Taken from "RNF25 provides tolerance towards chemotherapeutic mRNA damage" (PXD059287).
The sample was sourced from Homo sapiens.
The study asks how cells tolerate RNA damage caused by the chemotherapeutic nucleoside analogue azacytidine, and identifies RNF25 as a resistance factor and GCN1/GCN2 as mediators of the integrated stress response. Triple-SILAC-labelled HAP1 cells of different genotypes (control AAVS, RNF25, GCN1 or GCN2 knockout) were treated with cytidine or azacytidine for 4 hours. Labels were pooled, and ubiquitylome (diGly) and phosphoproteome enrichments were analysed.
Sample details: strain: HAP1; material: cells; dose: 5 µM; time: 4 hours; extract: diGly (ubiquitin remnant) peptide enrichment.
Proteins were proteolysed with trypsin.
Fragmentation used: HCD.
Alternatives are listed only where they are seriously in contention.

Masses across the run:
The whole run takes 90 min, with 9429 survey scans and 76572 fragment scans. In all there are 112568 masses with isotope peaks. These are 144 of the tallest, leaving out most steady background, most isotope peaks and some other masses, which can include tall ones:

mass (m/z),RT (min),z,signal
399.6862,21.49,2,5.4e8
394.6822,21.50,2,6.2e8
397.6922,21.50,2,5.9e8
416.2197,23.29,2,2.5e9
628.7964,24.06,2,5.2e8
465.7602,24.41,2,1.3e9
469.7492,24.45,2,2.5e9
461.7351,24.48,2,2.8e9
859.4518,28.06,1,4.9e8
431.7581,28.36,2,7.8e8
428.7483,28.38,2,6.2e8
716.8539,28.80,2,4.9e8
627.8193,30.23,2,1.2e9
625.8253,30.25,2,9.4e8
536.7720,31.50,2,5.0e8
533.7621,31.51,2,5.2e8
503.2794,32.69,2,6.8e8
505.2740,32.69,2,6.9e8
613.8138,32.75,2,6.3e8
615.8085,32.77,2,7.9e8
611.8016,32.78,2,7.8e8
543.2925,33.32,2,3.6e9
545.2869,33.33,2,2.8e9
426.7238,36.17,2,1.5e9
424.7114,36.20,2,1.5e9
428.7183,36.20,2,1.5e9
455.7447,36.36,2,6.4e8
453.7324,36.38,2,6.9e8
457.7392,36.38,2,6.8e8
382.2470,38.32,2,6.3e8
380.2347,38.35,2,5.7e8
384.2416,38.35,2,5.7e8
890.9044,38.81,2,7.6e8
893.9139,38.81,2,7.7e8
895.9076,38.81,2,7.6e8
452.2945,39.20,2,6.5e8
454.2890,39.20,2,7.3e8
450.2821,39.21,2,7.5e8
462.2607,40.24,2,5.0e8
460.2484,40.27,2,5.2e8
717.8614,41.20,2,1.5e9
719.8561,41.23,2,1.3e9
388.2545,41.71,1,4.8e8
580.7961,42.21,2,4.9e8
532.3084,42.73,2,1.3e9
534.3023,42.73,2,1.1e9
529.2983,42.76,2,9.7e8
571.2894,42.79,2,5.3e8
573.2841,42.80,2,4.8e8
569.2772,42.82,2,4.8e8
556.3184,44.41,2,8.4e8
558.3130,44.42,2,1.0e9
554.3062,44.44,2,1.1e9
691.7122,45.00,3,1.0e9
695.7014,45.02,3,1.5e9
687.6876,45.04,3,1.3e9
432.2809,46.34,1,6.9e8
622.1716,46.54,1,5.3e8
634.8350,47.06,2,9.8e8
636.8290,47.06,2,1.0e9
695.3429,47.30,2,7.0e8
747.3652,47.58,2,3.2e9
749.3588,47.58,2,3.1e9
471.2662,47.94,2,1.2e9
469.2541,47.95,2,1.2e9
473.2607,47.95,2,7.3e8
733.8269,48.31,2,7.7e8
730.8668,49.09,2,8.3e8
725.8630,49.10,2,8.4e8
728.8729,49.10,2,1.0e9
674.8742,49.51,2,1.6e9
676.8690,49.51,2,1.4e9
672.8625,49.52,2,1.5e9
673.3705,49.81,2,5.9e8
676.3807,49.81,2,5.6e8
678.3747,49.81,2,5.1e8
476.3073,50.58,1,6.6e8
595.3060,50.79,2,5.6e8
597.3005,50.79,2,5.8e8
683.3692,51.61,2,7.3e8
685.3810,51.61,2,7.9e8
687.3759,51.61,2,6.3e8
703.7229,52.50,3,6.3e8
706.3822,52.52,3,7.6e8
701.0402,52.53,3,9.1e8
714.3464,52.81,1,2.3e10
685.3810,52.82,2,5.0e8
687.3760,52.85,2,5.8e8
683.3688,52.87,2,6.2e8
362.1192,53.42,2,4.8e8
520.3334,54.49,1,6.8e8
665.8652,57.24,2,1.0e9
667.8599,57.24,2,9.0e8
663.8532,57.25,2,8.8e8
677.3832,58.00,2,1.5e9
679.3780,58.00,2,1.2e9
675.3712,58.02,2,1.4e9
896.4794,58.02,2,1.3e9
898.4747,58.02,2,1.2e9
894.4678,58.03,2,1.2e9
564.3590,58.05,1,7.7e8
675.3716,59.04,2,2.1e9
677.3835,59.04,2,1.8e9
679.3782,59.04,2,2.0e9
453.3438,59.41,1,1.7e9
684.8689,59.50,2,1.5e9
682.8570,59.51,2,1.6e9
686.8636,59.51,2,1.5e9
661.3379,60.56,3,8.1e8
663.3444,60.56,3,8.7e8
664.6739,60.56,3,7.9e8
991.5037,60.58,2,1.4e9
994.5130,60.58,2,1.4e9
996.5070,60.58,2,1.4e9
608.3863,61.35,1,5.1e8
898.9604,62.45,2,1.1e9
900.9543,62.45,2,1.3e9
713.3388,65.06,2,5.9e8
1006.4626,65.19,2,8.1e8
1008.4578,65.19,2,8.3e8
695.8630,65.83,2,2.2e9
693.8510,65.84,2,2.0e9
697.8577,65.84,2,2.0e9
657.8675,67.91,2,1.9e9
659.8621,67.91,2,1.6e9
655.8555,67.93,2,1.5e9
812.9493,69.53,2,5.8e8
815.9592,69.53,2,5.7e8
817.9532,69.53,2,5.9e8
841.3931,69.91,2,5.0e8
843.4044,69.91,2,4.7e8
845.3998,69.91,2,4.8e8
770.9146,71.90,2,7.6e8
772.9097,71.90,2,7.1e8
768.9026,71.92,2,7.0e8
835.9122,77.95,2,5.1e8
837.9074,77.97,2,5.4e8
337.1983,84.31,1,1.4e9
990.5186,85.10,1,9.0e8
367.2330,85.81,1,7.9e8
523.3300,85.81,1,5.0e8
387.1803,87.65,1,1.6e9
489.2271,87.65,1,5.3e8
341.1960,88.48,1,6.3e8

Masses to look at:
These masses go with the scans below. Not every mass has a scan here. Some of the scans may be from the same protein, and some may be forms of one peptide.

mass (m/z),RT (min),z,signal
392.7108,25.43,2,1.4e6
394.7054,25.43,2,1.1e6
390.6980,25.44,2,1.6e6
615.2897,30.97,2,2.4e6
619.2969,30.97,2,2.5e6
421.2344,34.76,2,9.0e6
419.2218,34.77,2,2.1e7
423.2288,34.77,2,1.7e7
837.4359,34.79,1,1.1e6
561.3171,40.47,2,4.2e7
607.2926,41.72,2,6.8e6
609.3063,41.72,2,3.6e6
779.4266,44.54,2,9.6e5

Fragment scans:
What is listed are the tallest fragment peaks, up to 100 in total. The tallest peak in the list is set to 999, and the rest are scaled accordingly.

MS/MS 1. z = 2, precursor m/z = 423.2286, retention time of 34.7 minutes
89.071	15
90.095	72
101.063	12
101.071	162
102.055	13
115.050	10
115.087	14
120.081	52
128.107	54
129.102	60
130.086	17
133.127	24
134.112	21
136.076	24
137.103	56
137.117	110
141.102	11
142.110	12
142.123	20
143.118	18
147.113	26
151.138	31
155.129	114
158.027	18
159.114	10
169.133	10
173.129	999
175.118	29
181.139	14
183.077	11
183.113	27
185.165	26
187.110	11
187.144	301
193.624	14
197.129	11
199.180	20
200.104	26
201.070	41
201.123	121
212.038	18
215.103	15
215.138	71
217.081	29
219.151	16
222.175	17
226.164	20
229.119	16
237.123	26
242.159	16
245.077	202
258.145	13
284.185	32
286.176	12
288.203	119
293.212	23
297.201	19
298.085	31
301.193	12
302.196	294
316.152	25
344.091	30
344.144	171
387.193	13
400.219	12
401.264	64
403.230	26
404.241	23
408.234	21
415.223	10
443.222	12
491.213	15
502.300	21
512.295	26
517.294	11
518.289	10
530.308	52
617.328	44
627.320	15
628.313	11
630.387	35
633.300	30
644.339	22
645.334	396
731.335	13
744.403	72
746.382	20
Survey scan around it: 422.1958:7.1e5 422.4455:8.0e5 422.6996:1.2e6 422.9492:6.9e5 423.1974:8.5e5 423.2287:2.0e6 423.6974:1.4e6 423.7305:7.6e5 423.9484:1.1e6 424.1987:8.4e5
Matched peaks:
173.129  a2
645.334  y5
302.196  y2
245.077  internal-DE
344.144  internal-VDE
201.123  b2
155.129  y1
137.117  y1-H2O
744.403  y6
401.264  y3
120.081  F immonium
530.308  y4
284.185  y2-H2O
217.081  internal-DE-CO
183.113  b2-H2O
512.295  y4-H2O
316.152  b3
229.119  internal-EV
491.213  internal-DEVF
215.103  internal-VD
627.320  y5-H2O
102.055  E immonium
628.313  y5-NH3
Call: TVDEVFK(+8), secure
Protein: Inactive phospholipase C-like protein 2 (PLCL2, Q9UPR0)

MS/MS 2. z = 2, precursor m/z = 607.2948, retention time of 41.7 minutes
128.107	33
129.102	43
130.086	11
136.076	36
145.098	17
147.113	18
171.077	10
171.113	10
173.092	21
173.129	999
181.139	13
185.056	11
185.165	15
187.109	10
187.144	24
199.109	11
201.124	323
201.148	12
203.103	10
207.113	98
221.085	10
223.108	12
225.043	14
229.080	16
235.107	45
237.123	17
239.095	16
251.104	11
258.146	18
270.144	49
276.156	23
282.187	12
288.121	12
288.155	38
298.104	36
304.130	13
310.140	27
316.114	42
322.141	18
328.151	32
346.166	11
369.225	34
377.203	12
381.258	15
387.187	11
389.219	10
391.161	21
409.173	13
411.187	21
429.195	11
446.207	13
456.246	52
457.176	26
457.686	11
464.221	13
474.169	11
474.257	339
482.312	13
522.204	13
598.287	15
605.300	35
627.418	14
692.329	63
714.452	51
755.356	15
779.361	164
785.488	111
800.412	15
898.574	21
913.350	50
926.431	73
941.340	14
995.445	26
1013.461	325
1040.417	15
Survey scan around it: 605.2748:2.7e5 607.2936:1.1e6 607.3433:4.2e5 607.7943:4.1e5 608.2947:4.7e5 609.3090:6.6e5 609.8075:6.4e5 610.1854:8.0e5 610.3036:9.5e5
Matched peaks:
173.129  a2
474.257  y4
1013.461  y9
201.124  b2
779.361  y7
207.113  internal-SF-CO
926.431  y8
692.329  y6
456.246  y4-H2O
270.144  b3-H2O
235.107  internal-SF
129.102  y1-H2O
288.155  b3
605.300  y5
328.151  internal-PTE
310.140  internal-PTE-H2O
995.445  y9-H2O
276.156  y2
258.146  y2-H2O
322.141  internal-SFS
147.113  y1
598.287  parent-H2O 2+
409.173  internal-SFSS
304.130  internal-SFS-H2O
377.203  y3
199.109  internal-PT
130.086  y1-NH3
171.113  internal-PT-CO
187.109  internal-VS
Call: TVSFSSMPTEK, secure
Protein: Inactive phospholipase C-like protein 2 (PLCL2, Q9UPR0)

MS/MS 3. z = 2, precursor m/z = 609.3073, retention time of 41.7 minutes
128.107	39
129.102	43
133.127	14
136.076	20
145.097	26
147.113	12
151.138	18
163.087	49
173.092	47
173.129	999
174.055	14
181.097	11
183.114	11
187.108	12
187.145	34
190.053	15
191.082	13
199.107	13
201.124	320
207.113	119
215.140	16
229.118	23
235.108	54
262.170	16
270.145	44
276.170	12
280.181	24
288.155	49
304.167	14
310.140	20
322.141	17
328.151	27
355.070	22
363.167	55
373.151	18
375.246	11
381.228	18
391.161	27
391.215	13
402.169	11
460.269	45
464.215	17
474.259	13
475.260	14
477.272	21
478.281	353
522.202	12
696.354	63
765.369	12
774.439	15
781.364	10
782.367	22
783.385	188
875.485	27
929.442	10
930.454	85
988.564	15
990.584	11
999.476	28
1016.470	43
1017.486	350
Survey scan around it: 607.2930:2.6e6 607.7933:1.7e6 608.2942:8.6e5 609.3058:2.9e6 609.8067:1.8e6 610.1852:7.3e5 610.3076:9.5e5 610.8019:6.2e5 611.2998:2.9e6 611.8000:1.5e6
Compared with scan 2, the neutral mass is about 4.03 Da heavier. Recurring here: scan 2's b2 and b3. Moved by the same mass: that scan's y1 to 151.138, y2 to 280.181, y3 to 381.228, y4 to 478.281, y6 to 696.354.
Matched peaks:
173.129  a2
478.281  y4
1017.486  y9
201.124  b2
783.385  y7
207.113  internal-SF-CO
930.454  y8
696.354  y6
235.108  internal-SF
288.155  b3
460.269  y4-H2O
270.145  b3-H2O
999.476  y9-H2O
328.151  internal-PTE
280.181  y2
310.140  internal-PTE-H2O
151.138  y1
381.228  y3
322.141  internal-SFS
262.170  y2-H2O
133.127  y1-H2O
199.107  internal-PT
187.108  internal-VS
765.369  y7-H2O
183.114  b2-H2O
181.097  internal-PT-H2O
Call: TVSFSSMPTEK(+4), secure
Protein: Inactive phospholipase C-like protein 2 (PLCL2, Q9UPR0)

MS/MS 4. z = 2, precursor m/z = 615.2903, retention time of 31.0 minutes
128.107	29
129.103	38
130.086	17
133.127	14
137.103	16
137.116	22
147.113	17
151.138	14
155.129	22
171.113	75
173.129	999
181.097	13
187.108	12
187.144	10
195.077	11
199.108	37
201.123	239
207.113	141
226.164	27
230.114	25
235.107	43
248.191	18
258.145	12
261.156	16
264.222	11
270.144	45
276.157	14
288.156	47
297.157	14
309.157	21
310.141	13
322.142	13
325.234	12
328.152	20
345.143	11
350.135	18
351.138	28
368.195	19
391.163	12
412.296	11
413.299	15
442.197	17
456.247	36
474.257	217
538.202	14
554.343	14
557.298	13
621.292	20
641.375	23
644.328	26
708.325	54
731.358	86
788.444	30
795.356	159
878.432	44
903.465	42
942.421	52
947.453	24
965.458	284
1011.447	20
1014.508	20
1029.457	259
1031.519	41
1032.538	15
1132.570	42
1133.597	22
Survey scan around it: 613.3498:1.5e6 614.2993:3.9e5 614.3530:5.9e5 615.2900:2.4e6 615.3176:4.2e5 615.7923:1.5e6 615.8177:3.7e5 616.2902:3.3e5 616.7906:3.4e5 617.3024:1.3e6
Relative to scan 2, the neutral mass is about 15.99 Da heavier. Shared peaks include scan 2's b2, b3, y1, y2 and y4. Shifted by that mass: that scan's y5 to 621.292, y6 to 708.325, y7 to 795.356, y8 to 942.421, y9 to 1029.457.
Matched peaks:
173.129  a2
965.458  y9-CH4SO
1029.457  y9
201.123  b2
474.257  y4
795.356  y7
207.113  internal-SF-CO
731.358  y7-CH4SO
171.113  internal-PT-CO
708.325  y6
942.421  y8
288.156  b3
270.144  b3-H2O
878.432  y8-CH4SO
235.107  internal-SF
129.103  y1-H2O
199.108  internal-PT
456.247  y4-H2O
644.328  y6-CH4SO
1011.447  y9-H2O
328.152  internal-PTE
621.292  y5
147.113  y1
130.086  y1-NH3
276.157  y2
181.097  internal-PT-H2O
322.142  internal-SFS
310.141  internal-PTE-H2O
557.298  y5-CH4SO
258.145  y2-H2O
187.108  internal-VS
Call: TVSFSSM(ox)PTEK, secure
Protein: Inactive phospholipase C-like protein 2 (PLCL2, Q9UPR0)

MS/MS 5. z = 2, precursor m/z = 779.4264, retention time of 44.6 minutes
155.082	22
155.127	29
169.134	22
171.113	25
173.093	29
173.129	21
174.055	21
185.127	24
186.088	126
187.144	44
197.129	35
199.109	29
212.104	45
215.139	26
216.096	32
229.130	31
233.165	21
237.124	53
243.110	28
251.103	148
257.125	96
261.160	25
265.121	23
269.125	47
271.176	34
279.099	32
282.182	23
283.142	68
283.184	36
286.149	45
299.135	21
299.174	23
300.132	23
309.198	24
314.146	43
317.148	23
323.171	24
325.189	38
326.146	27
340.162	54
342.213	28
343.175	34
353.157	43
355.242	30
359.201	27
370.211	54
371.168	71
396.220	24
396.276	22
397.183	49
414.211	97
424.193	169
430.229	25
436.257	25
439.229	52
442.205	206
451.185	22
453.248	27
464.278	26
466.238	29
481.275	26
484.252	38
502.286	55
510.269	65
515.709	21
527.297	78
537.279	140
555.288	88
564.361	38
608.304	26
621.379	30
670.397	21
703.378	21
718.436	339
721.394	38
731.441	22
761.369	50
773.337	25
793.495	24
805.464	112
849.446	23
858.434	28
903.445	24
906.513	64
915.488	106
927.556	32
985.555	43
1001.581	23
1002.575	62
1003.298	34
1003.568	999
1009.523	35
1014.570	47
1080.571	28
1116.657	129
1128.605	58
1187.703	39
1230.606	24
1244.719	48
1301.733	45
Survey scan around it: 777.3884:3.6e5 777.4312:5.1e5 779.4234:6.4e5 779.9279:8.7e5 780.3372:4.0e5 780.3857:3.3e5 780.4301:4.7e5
Matched peaks:
1003.568  y11
718.436  y8
442.205  b7
424.193  b7-H2O
537.279  b8-H2O
1116.657  y12
186.088  b3
805.464  y9
414.211  a7
257.125  b4
555.288  b8
527.297  a8
371.168  b6
906.513  y10
502.286  y11 2+
1244.719  y14
286.149  a5
1301.733  y15
985.555  y11-H2O
353.157  b6-H2O
314.146  b5
1187.703  y13
564.361  y6
283.184  y3
343.175  a6
229.130  a4
621.379  y7
199.109  internal-PT
155.127  y1
436.257  internal-PGPAL
171.113  internal-LG
323.171  internal-PGPA
282.182  internal-ALP
299.174  internal-GGAL
396.276  y4
155.082  internal-PG
Call: GGAAGGALPTSPGPALGAK(+8), secure
Protein: Inactive phospholipase C-like protein 2 (PLCL2, Q9UPR0)

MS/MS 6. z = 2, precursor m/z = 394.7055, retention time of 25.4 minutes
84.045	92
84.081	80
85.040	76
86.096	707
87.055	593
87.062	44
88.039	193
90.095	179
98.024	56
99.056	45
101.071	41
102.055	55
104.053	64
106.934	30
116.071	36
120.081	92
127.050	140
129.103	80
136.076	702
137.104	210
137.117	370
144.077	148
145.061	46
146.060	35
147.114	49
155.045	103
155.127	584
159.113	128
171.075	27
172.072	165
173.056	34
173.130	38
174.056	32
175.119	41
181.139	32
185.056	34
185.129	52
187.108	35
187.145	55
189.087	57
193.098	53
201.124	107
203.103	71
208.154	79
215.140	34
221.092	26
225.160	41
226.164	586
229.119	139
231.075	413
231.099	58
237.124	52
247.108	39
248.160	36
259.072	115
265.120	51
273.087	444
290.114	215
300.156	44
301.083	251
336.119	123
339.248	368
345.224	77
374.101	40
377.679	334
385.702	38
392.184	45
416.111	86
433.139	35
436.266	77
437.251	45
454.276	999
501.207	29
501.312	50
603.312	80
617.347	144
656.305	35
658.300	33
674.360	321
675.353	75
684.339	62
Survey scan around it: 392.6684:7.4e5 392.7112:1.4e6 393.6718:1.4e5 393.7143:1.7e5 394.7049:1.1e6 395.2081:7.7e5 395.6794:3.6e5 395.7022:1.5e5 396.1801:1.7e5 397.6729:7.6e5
Matched peaks:
454.276  y4
86.096  L/I immonium
136.076  Y immonium
87.055  a1
226.164  y2
155.127  y1
137.117  y1-H2O
339.248  y3
674.360  y6
88.039  D immonium
172.072  b2
144.077  a2
229.119  internal-DL
336.119  internal-GYD
201.124  internal-DL-CO
155.045  b2-NH3
208.154  y2-H2O
436.266  y4-H2O
193.098  internal-GY-CO
185.129  internal-LA
437.251  y4-NH3
392.184  internal-YDL
300.156  internal-DLA
385.702  parent-H2O 2+
433.139  b4-NH3
221.092  internal-GY
Call: NGYDLAK(+8), secure
Protein: Metastasis-associated protein MTA2 (MTA2, O94776)

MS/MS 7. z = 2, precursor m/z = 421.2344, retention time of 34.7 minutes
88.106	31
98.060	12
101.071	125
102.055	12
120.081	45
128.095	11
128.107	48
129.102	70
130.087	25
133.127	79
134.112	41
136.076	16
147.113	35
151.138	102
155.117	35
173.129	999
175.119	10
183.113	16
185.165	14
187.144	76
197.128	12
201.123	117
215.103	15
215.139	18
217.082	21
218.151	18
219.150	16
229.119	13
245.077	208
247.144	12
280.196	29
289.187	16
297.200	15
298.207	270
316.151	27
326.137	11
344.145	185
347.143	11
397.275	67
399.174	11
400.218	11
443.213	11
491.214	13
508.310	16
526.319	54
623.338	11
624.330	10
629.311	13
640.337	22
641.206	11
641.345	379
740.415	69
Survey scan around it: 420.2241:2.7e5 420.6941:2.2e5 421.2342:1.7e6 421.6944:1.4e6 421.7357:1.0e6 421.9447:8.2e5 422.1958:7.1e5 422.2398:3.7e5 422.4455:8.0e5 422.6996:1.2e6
Relative to scan 1, the neutral mass is about 3.99 Da lighter. Shared peaks include scan 1's b2 and b3. Shifted by that mass: that scan's y1 to 151.138, y2 to 298.207, y3 to 397.275, y4 to 526.319, y5 to 641.345.
Matched peaks:
173.129  a2
641.345  y5
298.207  y2
245.077  internal-DE
344.145  internal-VDE
201.123  b2
151.138  y1
133.127  y1-H2O
740.415  y6
397.275  y3
526.319  y4
120.081  F immonium
134.112  y1-NH3
280.196  y2-H2O
316.151  b3
217.082  internal-DE-CO
183.113  b2-H2O
219.150  internal-VF-CO
508.310  y4-H2O
215.103  internal-VD
229.119  internal-EV
491.214  internal-DEVF
102.055  E immonium
247.144  internal-VF
443.213  internal-VDEV
623.338  y5-H2O
326.137  internal-VDE-H2O
Call: TVDEVFK(+4), secure
Protein: Inactive phospholipase C-like protein 2 (PLCL2, Q9UPR0)

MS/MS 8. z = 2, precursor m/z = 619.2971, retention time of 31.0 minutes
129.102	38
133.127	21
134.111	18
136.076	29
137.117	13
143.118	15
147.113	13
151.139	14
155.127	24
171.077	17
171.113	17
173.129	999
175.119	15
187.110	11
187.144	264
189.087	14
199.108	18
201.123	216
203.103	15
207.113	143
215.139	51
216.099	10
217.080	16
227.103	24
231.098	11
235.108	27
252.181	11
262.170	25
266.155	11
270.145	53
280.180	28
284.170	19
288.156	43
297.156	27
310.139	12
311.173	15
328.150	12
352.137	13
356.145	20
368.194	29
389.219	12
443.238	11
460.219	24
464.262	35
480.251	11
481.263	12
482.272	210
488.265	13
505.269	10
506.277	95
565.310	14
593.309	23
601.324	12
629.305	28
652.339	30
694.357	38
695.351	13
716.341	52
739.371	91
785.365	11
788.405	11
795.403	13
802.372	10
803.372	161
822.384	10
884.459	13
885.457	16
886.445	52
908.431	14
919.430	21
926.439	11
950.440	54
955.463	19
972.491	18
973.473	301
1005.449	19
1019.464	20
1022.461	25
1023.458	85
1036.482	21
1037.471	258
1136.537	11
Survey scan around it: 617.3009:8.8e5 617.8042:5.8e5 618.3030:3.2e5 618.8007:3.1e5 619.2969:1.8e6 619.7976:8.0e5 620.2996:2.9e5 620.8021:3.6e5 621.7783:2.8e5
Against scan 4, this peptide measures about 8.01 Da heavier. Shared peaks include that scan's b2 and b3. Moved by the same mass: scan 4's y1 to 155.127, y2 to 284.170, y4 to 482.272, y5 to 629.305, y6 to 716.341.
Matched peaks:
173.129  a2
973.473  y9-CH4SO
1037.471  y9
201.123  b2
482.272  y4
803.372  y7
207.113  internal-SF-CO
739.371  y7-CH4SO
950.440  y8
270.145  b3-H2O
886.445  y8-CH4SO
716.341  y6
288.156  b3
464.262  y4-H2O
652.339  y6-CH4SO
368.194  y3-NH3
629.305  y5
235.108  internal-SF
155.127  y1
1019.464  y9-H2O
284.170  y2
199.108  internal-PT
171.113  internal-PT-CO
203.103  internal-TE-CO
565.310  y5-CH4SO
137.117  y1-H2O
328.150  internal-PTE
310.139  internal-PTE-H2O
231.098  internal-TE
785.365  y7-H2O
1136.537  y10
Call: TVSFSSM(ox)PTEK(+8), secure
Protein: Inactive phospholipase C-like protein 2 (PLCL2, Q9UPR0)

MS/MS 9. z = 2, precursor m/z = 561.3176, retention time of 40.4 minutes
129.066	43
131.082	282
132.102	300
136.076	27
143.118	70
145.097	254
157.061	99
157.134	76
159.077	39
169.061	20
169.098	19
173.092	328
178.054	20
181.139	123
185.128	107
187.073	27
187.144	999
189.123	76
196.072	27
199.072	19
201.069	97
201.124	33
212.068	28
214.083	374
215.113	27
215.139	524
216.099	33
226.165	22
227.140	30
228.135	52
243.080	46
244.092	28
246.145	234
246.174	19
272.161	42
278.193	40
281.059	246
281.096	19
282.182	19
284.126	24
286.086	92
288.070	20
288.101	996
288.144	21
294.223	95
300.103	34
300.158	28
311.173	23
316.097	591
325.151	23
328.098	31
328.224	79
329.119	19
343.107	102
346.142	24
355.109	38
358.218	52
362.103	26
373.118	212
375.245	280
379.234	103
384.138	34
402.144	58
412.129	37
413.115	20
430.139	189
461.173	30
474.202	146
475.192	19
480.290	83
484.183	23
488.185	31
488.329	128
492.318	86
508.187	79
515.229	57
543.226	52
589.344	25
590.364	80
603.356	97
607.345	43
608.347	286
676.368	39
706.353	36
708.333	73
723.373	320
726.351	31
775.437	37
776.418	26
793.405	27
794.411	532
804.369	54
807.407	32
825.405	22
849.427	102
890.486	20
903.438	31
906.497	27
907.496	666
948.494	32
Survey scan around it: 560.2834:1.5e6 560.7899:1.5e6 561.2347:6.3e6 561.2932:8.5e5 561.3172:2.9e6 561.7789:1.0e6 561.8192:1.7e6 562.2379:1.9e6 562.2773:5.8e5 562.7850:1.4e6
Matched peaks:
187.144  a2
907.496  y8
794.411  y7
215.139  b2
723.373  y6
608.347  y5
181.139  y1
294.223  y2
480.290  y4
328.224  b3
706.353  y6-NH3
300.158  internal-LAD
Call: TLLADQGEIR(+6), secure
Protein: Metastasis-associated protein MTA2 (MTA2, O94776)

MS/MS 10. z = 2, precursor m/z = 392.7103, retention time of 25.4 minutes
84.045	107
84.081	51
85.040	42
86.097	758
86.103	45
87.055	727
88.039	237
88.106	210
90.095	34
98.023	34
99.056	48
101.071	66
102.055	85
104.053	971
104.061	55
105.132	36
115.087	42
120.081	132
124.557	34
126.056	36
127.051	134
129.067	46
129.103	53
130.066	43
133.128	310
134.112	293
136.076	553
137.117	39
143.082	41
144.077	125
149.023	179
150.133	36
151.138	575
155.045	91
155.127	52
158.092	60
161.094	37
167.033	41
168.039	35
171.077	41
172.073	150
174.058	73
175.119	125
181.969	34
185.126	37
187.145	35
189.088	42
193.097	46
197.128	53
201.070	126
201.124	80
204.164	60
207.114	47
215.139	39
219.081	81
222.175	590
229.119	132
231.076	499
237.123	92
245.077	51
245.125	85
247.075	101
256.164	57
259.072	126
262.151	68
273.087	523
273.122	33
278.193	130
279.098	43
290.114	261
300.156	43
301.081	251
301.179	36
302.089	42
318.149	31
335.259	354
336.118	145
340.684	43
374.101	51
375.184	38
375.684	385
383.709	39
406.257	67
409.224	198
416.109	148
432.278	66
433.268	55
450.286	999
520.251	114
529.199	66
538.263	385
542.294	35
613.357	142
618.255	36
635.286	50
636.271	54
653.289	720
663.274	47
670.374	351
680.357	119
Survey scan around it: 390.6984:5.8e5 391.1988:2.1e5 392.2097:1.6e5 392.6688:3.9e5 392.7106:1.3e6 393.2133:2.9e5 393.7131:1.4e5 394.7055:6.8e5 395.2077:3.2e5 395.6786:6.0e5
Against scan 6, this peptide measures about 3.99 Da lighter. The peaks in common include that scan's b2. Moved by the same mass: scan 6's y1 to 151.138, y2 to 222.175, y3 to 335.259, y4 to 450.286, y6 to 670.374.
Matched peaks:
450.286  y4
86.097  L/I immonium
87.055  a1
222.175  y2
151.138  y1
136.076  Y immonium
335.259  y3
670.374  y6
133.128  y1-H2O
134.112  y1-NH3
88.039  D immonium
172.073  b2
336.118  internal-GYD
613.357  y5
144.077  a2
155.045  b2-NH3
432.278  y4-H2O
204.164  y2-H2O
300.156  internal-DLA
383.709  parent-H2O 2+
Call: NGYDLAK(+4), secure
Protein: Metastasis-associated protein MTA2 (MTA2, O94776)

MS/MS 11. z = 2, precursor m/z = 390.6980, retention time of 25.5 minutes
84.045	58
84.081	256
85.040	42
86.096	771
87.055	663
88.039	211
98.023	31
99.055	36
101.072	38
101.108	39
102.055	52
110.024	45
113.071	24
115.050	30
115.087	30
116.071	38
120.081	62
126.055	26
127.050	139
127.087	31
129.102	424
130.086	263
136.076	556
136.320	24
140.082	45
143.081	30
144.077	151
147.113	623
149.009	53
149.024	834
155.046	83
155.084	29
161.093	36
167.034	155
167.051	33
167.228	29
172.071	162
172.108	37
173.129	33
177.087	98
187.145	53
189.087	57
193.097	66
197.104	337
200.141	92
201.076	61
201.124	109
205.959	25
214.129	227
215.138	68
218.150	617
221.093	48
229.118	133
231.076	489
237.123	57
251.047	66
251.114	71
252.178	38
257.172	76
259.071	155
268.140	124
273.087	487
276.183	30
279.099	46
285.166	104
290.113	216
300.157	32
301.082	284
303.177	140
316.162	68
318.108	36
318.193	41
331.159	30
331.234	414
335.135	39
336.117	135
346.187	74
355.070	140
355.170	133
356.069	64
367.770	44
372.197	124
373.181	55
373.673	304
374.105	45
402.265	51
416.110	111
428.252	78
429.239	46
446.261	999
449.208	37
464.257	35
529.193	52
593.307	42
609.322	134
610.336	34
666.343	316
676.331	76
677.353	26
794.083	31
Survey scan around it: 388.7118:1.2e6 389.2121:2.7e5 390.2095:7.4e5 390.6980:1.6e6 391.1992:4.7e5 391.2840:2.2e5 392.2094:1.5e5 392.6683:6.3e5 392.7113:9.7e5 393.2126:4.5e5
Relative to scan 10, this peptide measures about 4.02 Da lighter. Recurring here: scan 10's b2. Moved by the same mass: scan 10's y1 to 147.113, y2 to 218.150, y3 to 331.234, y4 to 446.261, y5 to 609.322.
Matched peaks:
446.261  y4
86.096  L/I immonium
87.055  a1
147.113  y1
218.150  y2
136.076  Y immonium
129.102  y1-H2O
331.234  y3
666.343  y6
130.086  y1-NH3
84.081  K-NH3 immonium
88.039  D immonium
172.071  b2
144.077  a2
336.117  internal-GYD
609.322  y5
229.118  internal-DL
201.124  y2-NH3
200.141  y2-H2O
155.046  b2-NH3
428.252  y4-H2O
193.097  internal-GY-CO
221.093  internal-GY
429.239  y4-NH3
279.099  internal-YD
101.108  K immonium
335.135  b3
318.108  b3-NH3
300.157  internal-DLA
Call: NGYDLAK, secure
Protein: Metastasis-associated protein MTA2 (MTA2, O94776)

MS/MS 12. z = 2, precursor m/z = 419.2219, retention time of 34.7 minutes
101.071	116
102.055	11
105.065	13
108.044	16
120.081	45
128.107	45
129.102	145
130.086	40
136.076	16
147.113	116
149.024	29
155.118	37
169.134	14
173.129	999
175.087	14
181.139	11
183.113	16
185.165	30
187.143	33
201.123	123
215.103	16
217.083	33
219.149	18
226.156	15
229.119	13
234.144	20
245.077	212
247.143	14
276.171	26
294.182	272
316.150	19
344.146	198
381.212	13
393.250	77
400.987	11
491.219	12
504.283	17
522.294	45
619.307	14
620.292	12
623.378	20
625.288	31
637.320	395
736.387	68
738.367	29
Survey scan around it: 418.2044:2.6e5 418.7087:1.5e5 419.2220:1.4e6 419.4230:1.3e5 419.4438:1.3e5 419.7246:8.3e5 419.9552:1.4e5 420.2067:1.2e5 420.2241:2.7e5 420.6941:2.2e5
Compared with scan 7, the neutral mass is about 4.02 Da lighter. Shared peaks include that scan's b2 and b3. Shifted by that mass: scan 7's y1 to 147.113, y2 to 294.182, y3 to 393.250, y4 to 522.294, y5 to 637.320.
Matched peaks:
173.129  a2
637.320  y5
294.182  y2
245.077  internal-DE
344.146  internal-VDE
129.102  y1-H2O
201.123  b2
147.113  y1
393.250  y3
736.387  y6
522.294  y4
120.081  F immonium
130.086  y1-NH3
217.083  internal-DE-CO
276.171  y2-H2O
316.150  b3
219.149  internal-VF-CO
504.283  y4-H2O
215.103  internal-VD
183.113  b2-H2O
619.307  y5-H2O
247.143  internal-VF
229.119  internal-EV
620.292  y5-NH3
102.055  E immonium
Call: TVDEVFK, secure
Protein: Inactive phospholipase C-like protein 2 (PLCL2, Q9UPR0)

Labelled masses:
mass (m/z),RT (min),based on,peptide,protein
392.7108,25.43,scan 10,NGYDLAK(+4),MTA2
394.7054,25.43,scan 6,NGYDLAK(+8),MTA2
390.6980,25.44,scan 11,NGYDLAK,MTA2
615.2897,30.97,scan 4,TVSFSSM(ox)PTEK,PLCL2
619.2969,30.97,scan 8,TVSFSSM(ox)PTEK(+8),PLCL2
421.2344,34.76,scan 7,TVDEVFK(+4),PLCL2
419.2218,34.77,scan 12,TVDEVFK,PLCL2
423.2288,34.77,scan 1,TVDEVFK(+8),PLCL2
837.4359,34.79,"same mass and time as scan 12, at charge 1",TVDEVFK,PLCL2
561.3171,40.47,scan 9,TLLADQGEIR(+6),MTA2
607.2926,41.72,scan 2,TVSFSSMPTEK,PLCL2
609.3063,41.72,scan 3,TVSFSSMPTEK(+4),PLCL2
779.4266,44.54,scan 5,GGAAGGALPTSPGPALGAK(+8),PLCL2

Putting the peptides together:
- Scans 1, 2, 3, 4, 5, 7, 8 and 12: 3 peptides of Inactive phospholipase C-like protein 2 (PLCL2, Q9UPR0). These scans cover residues 7-25, 121-131 and 915-921 of its 1127 residues.
- Scans 6, 9, 10 and 11: 2 peptides of Metastasis-associated protein MTA2 (MTA2, O94776). These scans cover residues 139-148 and 241-247 of its 668 residues.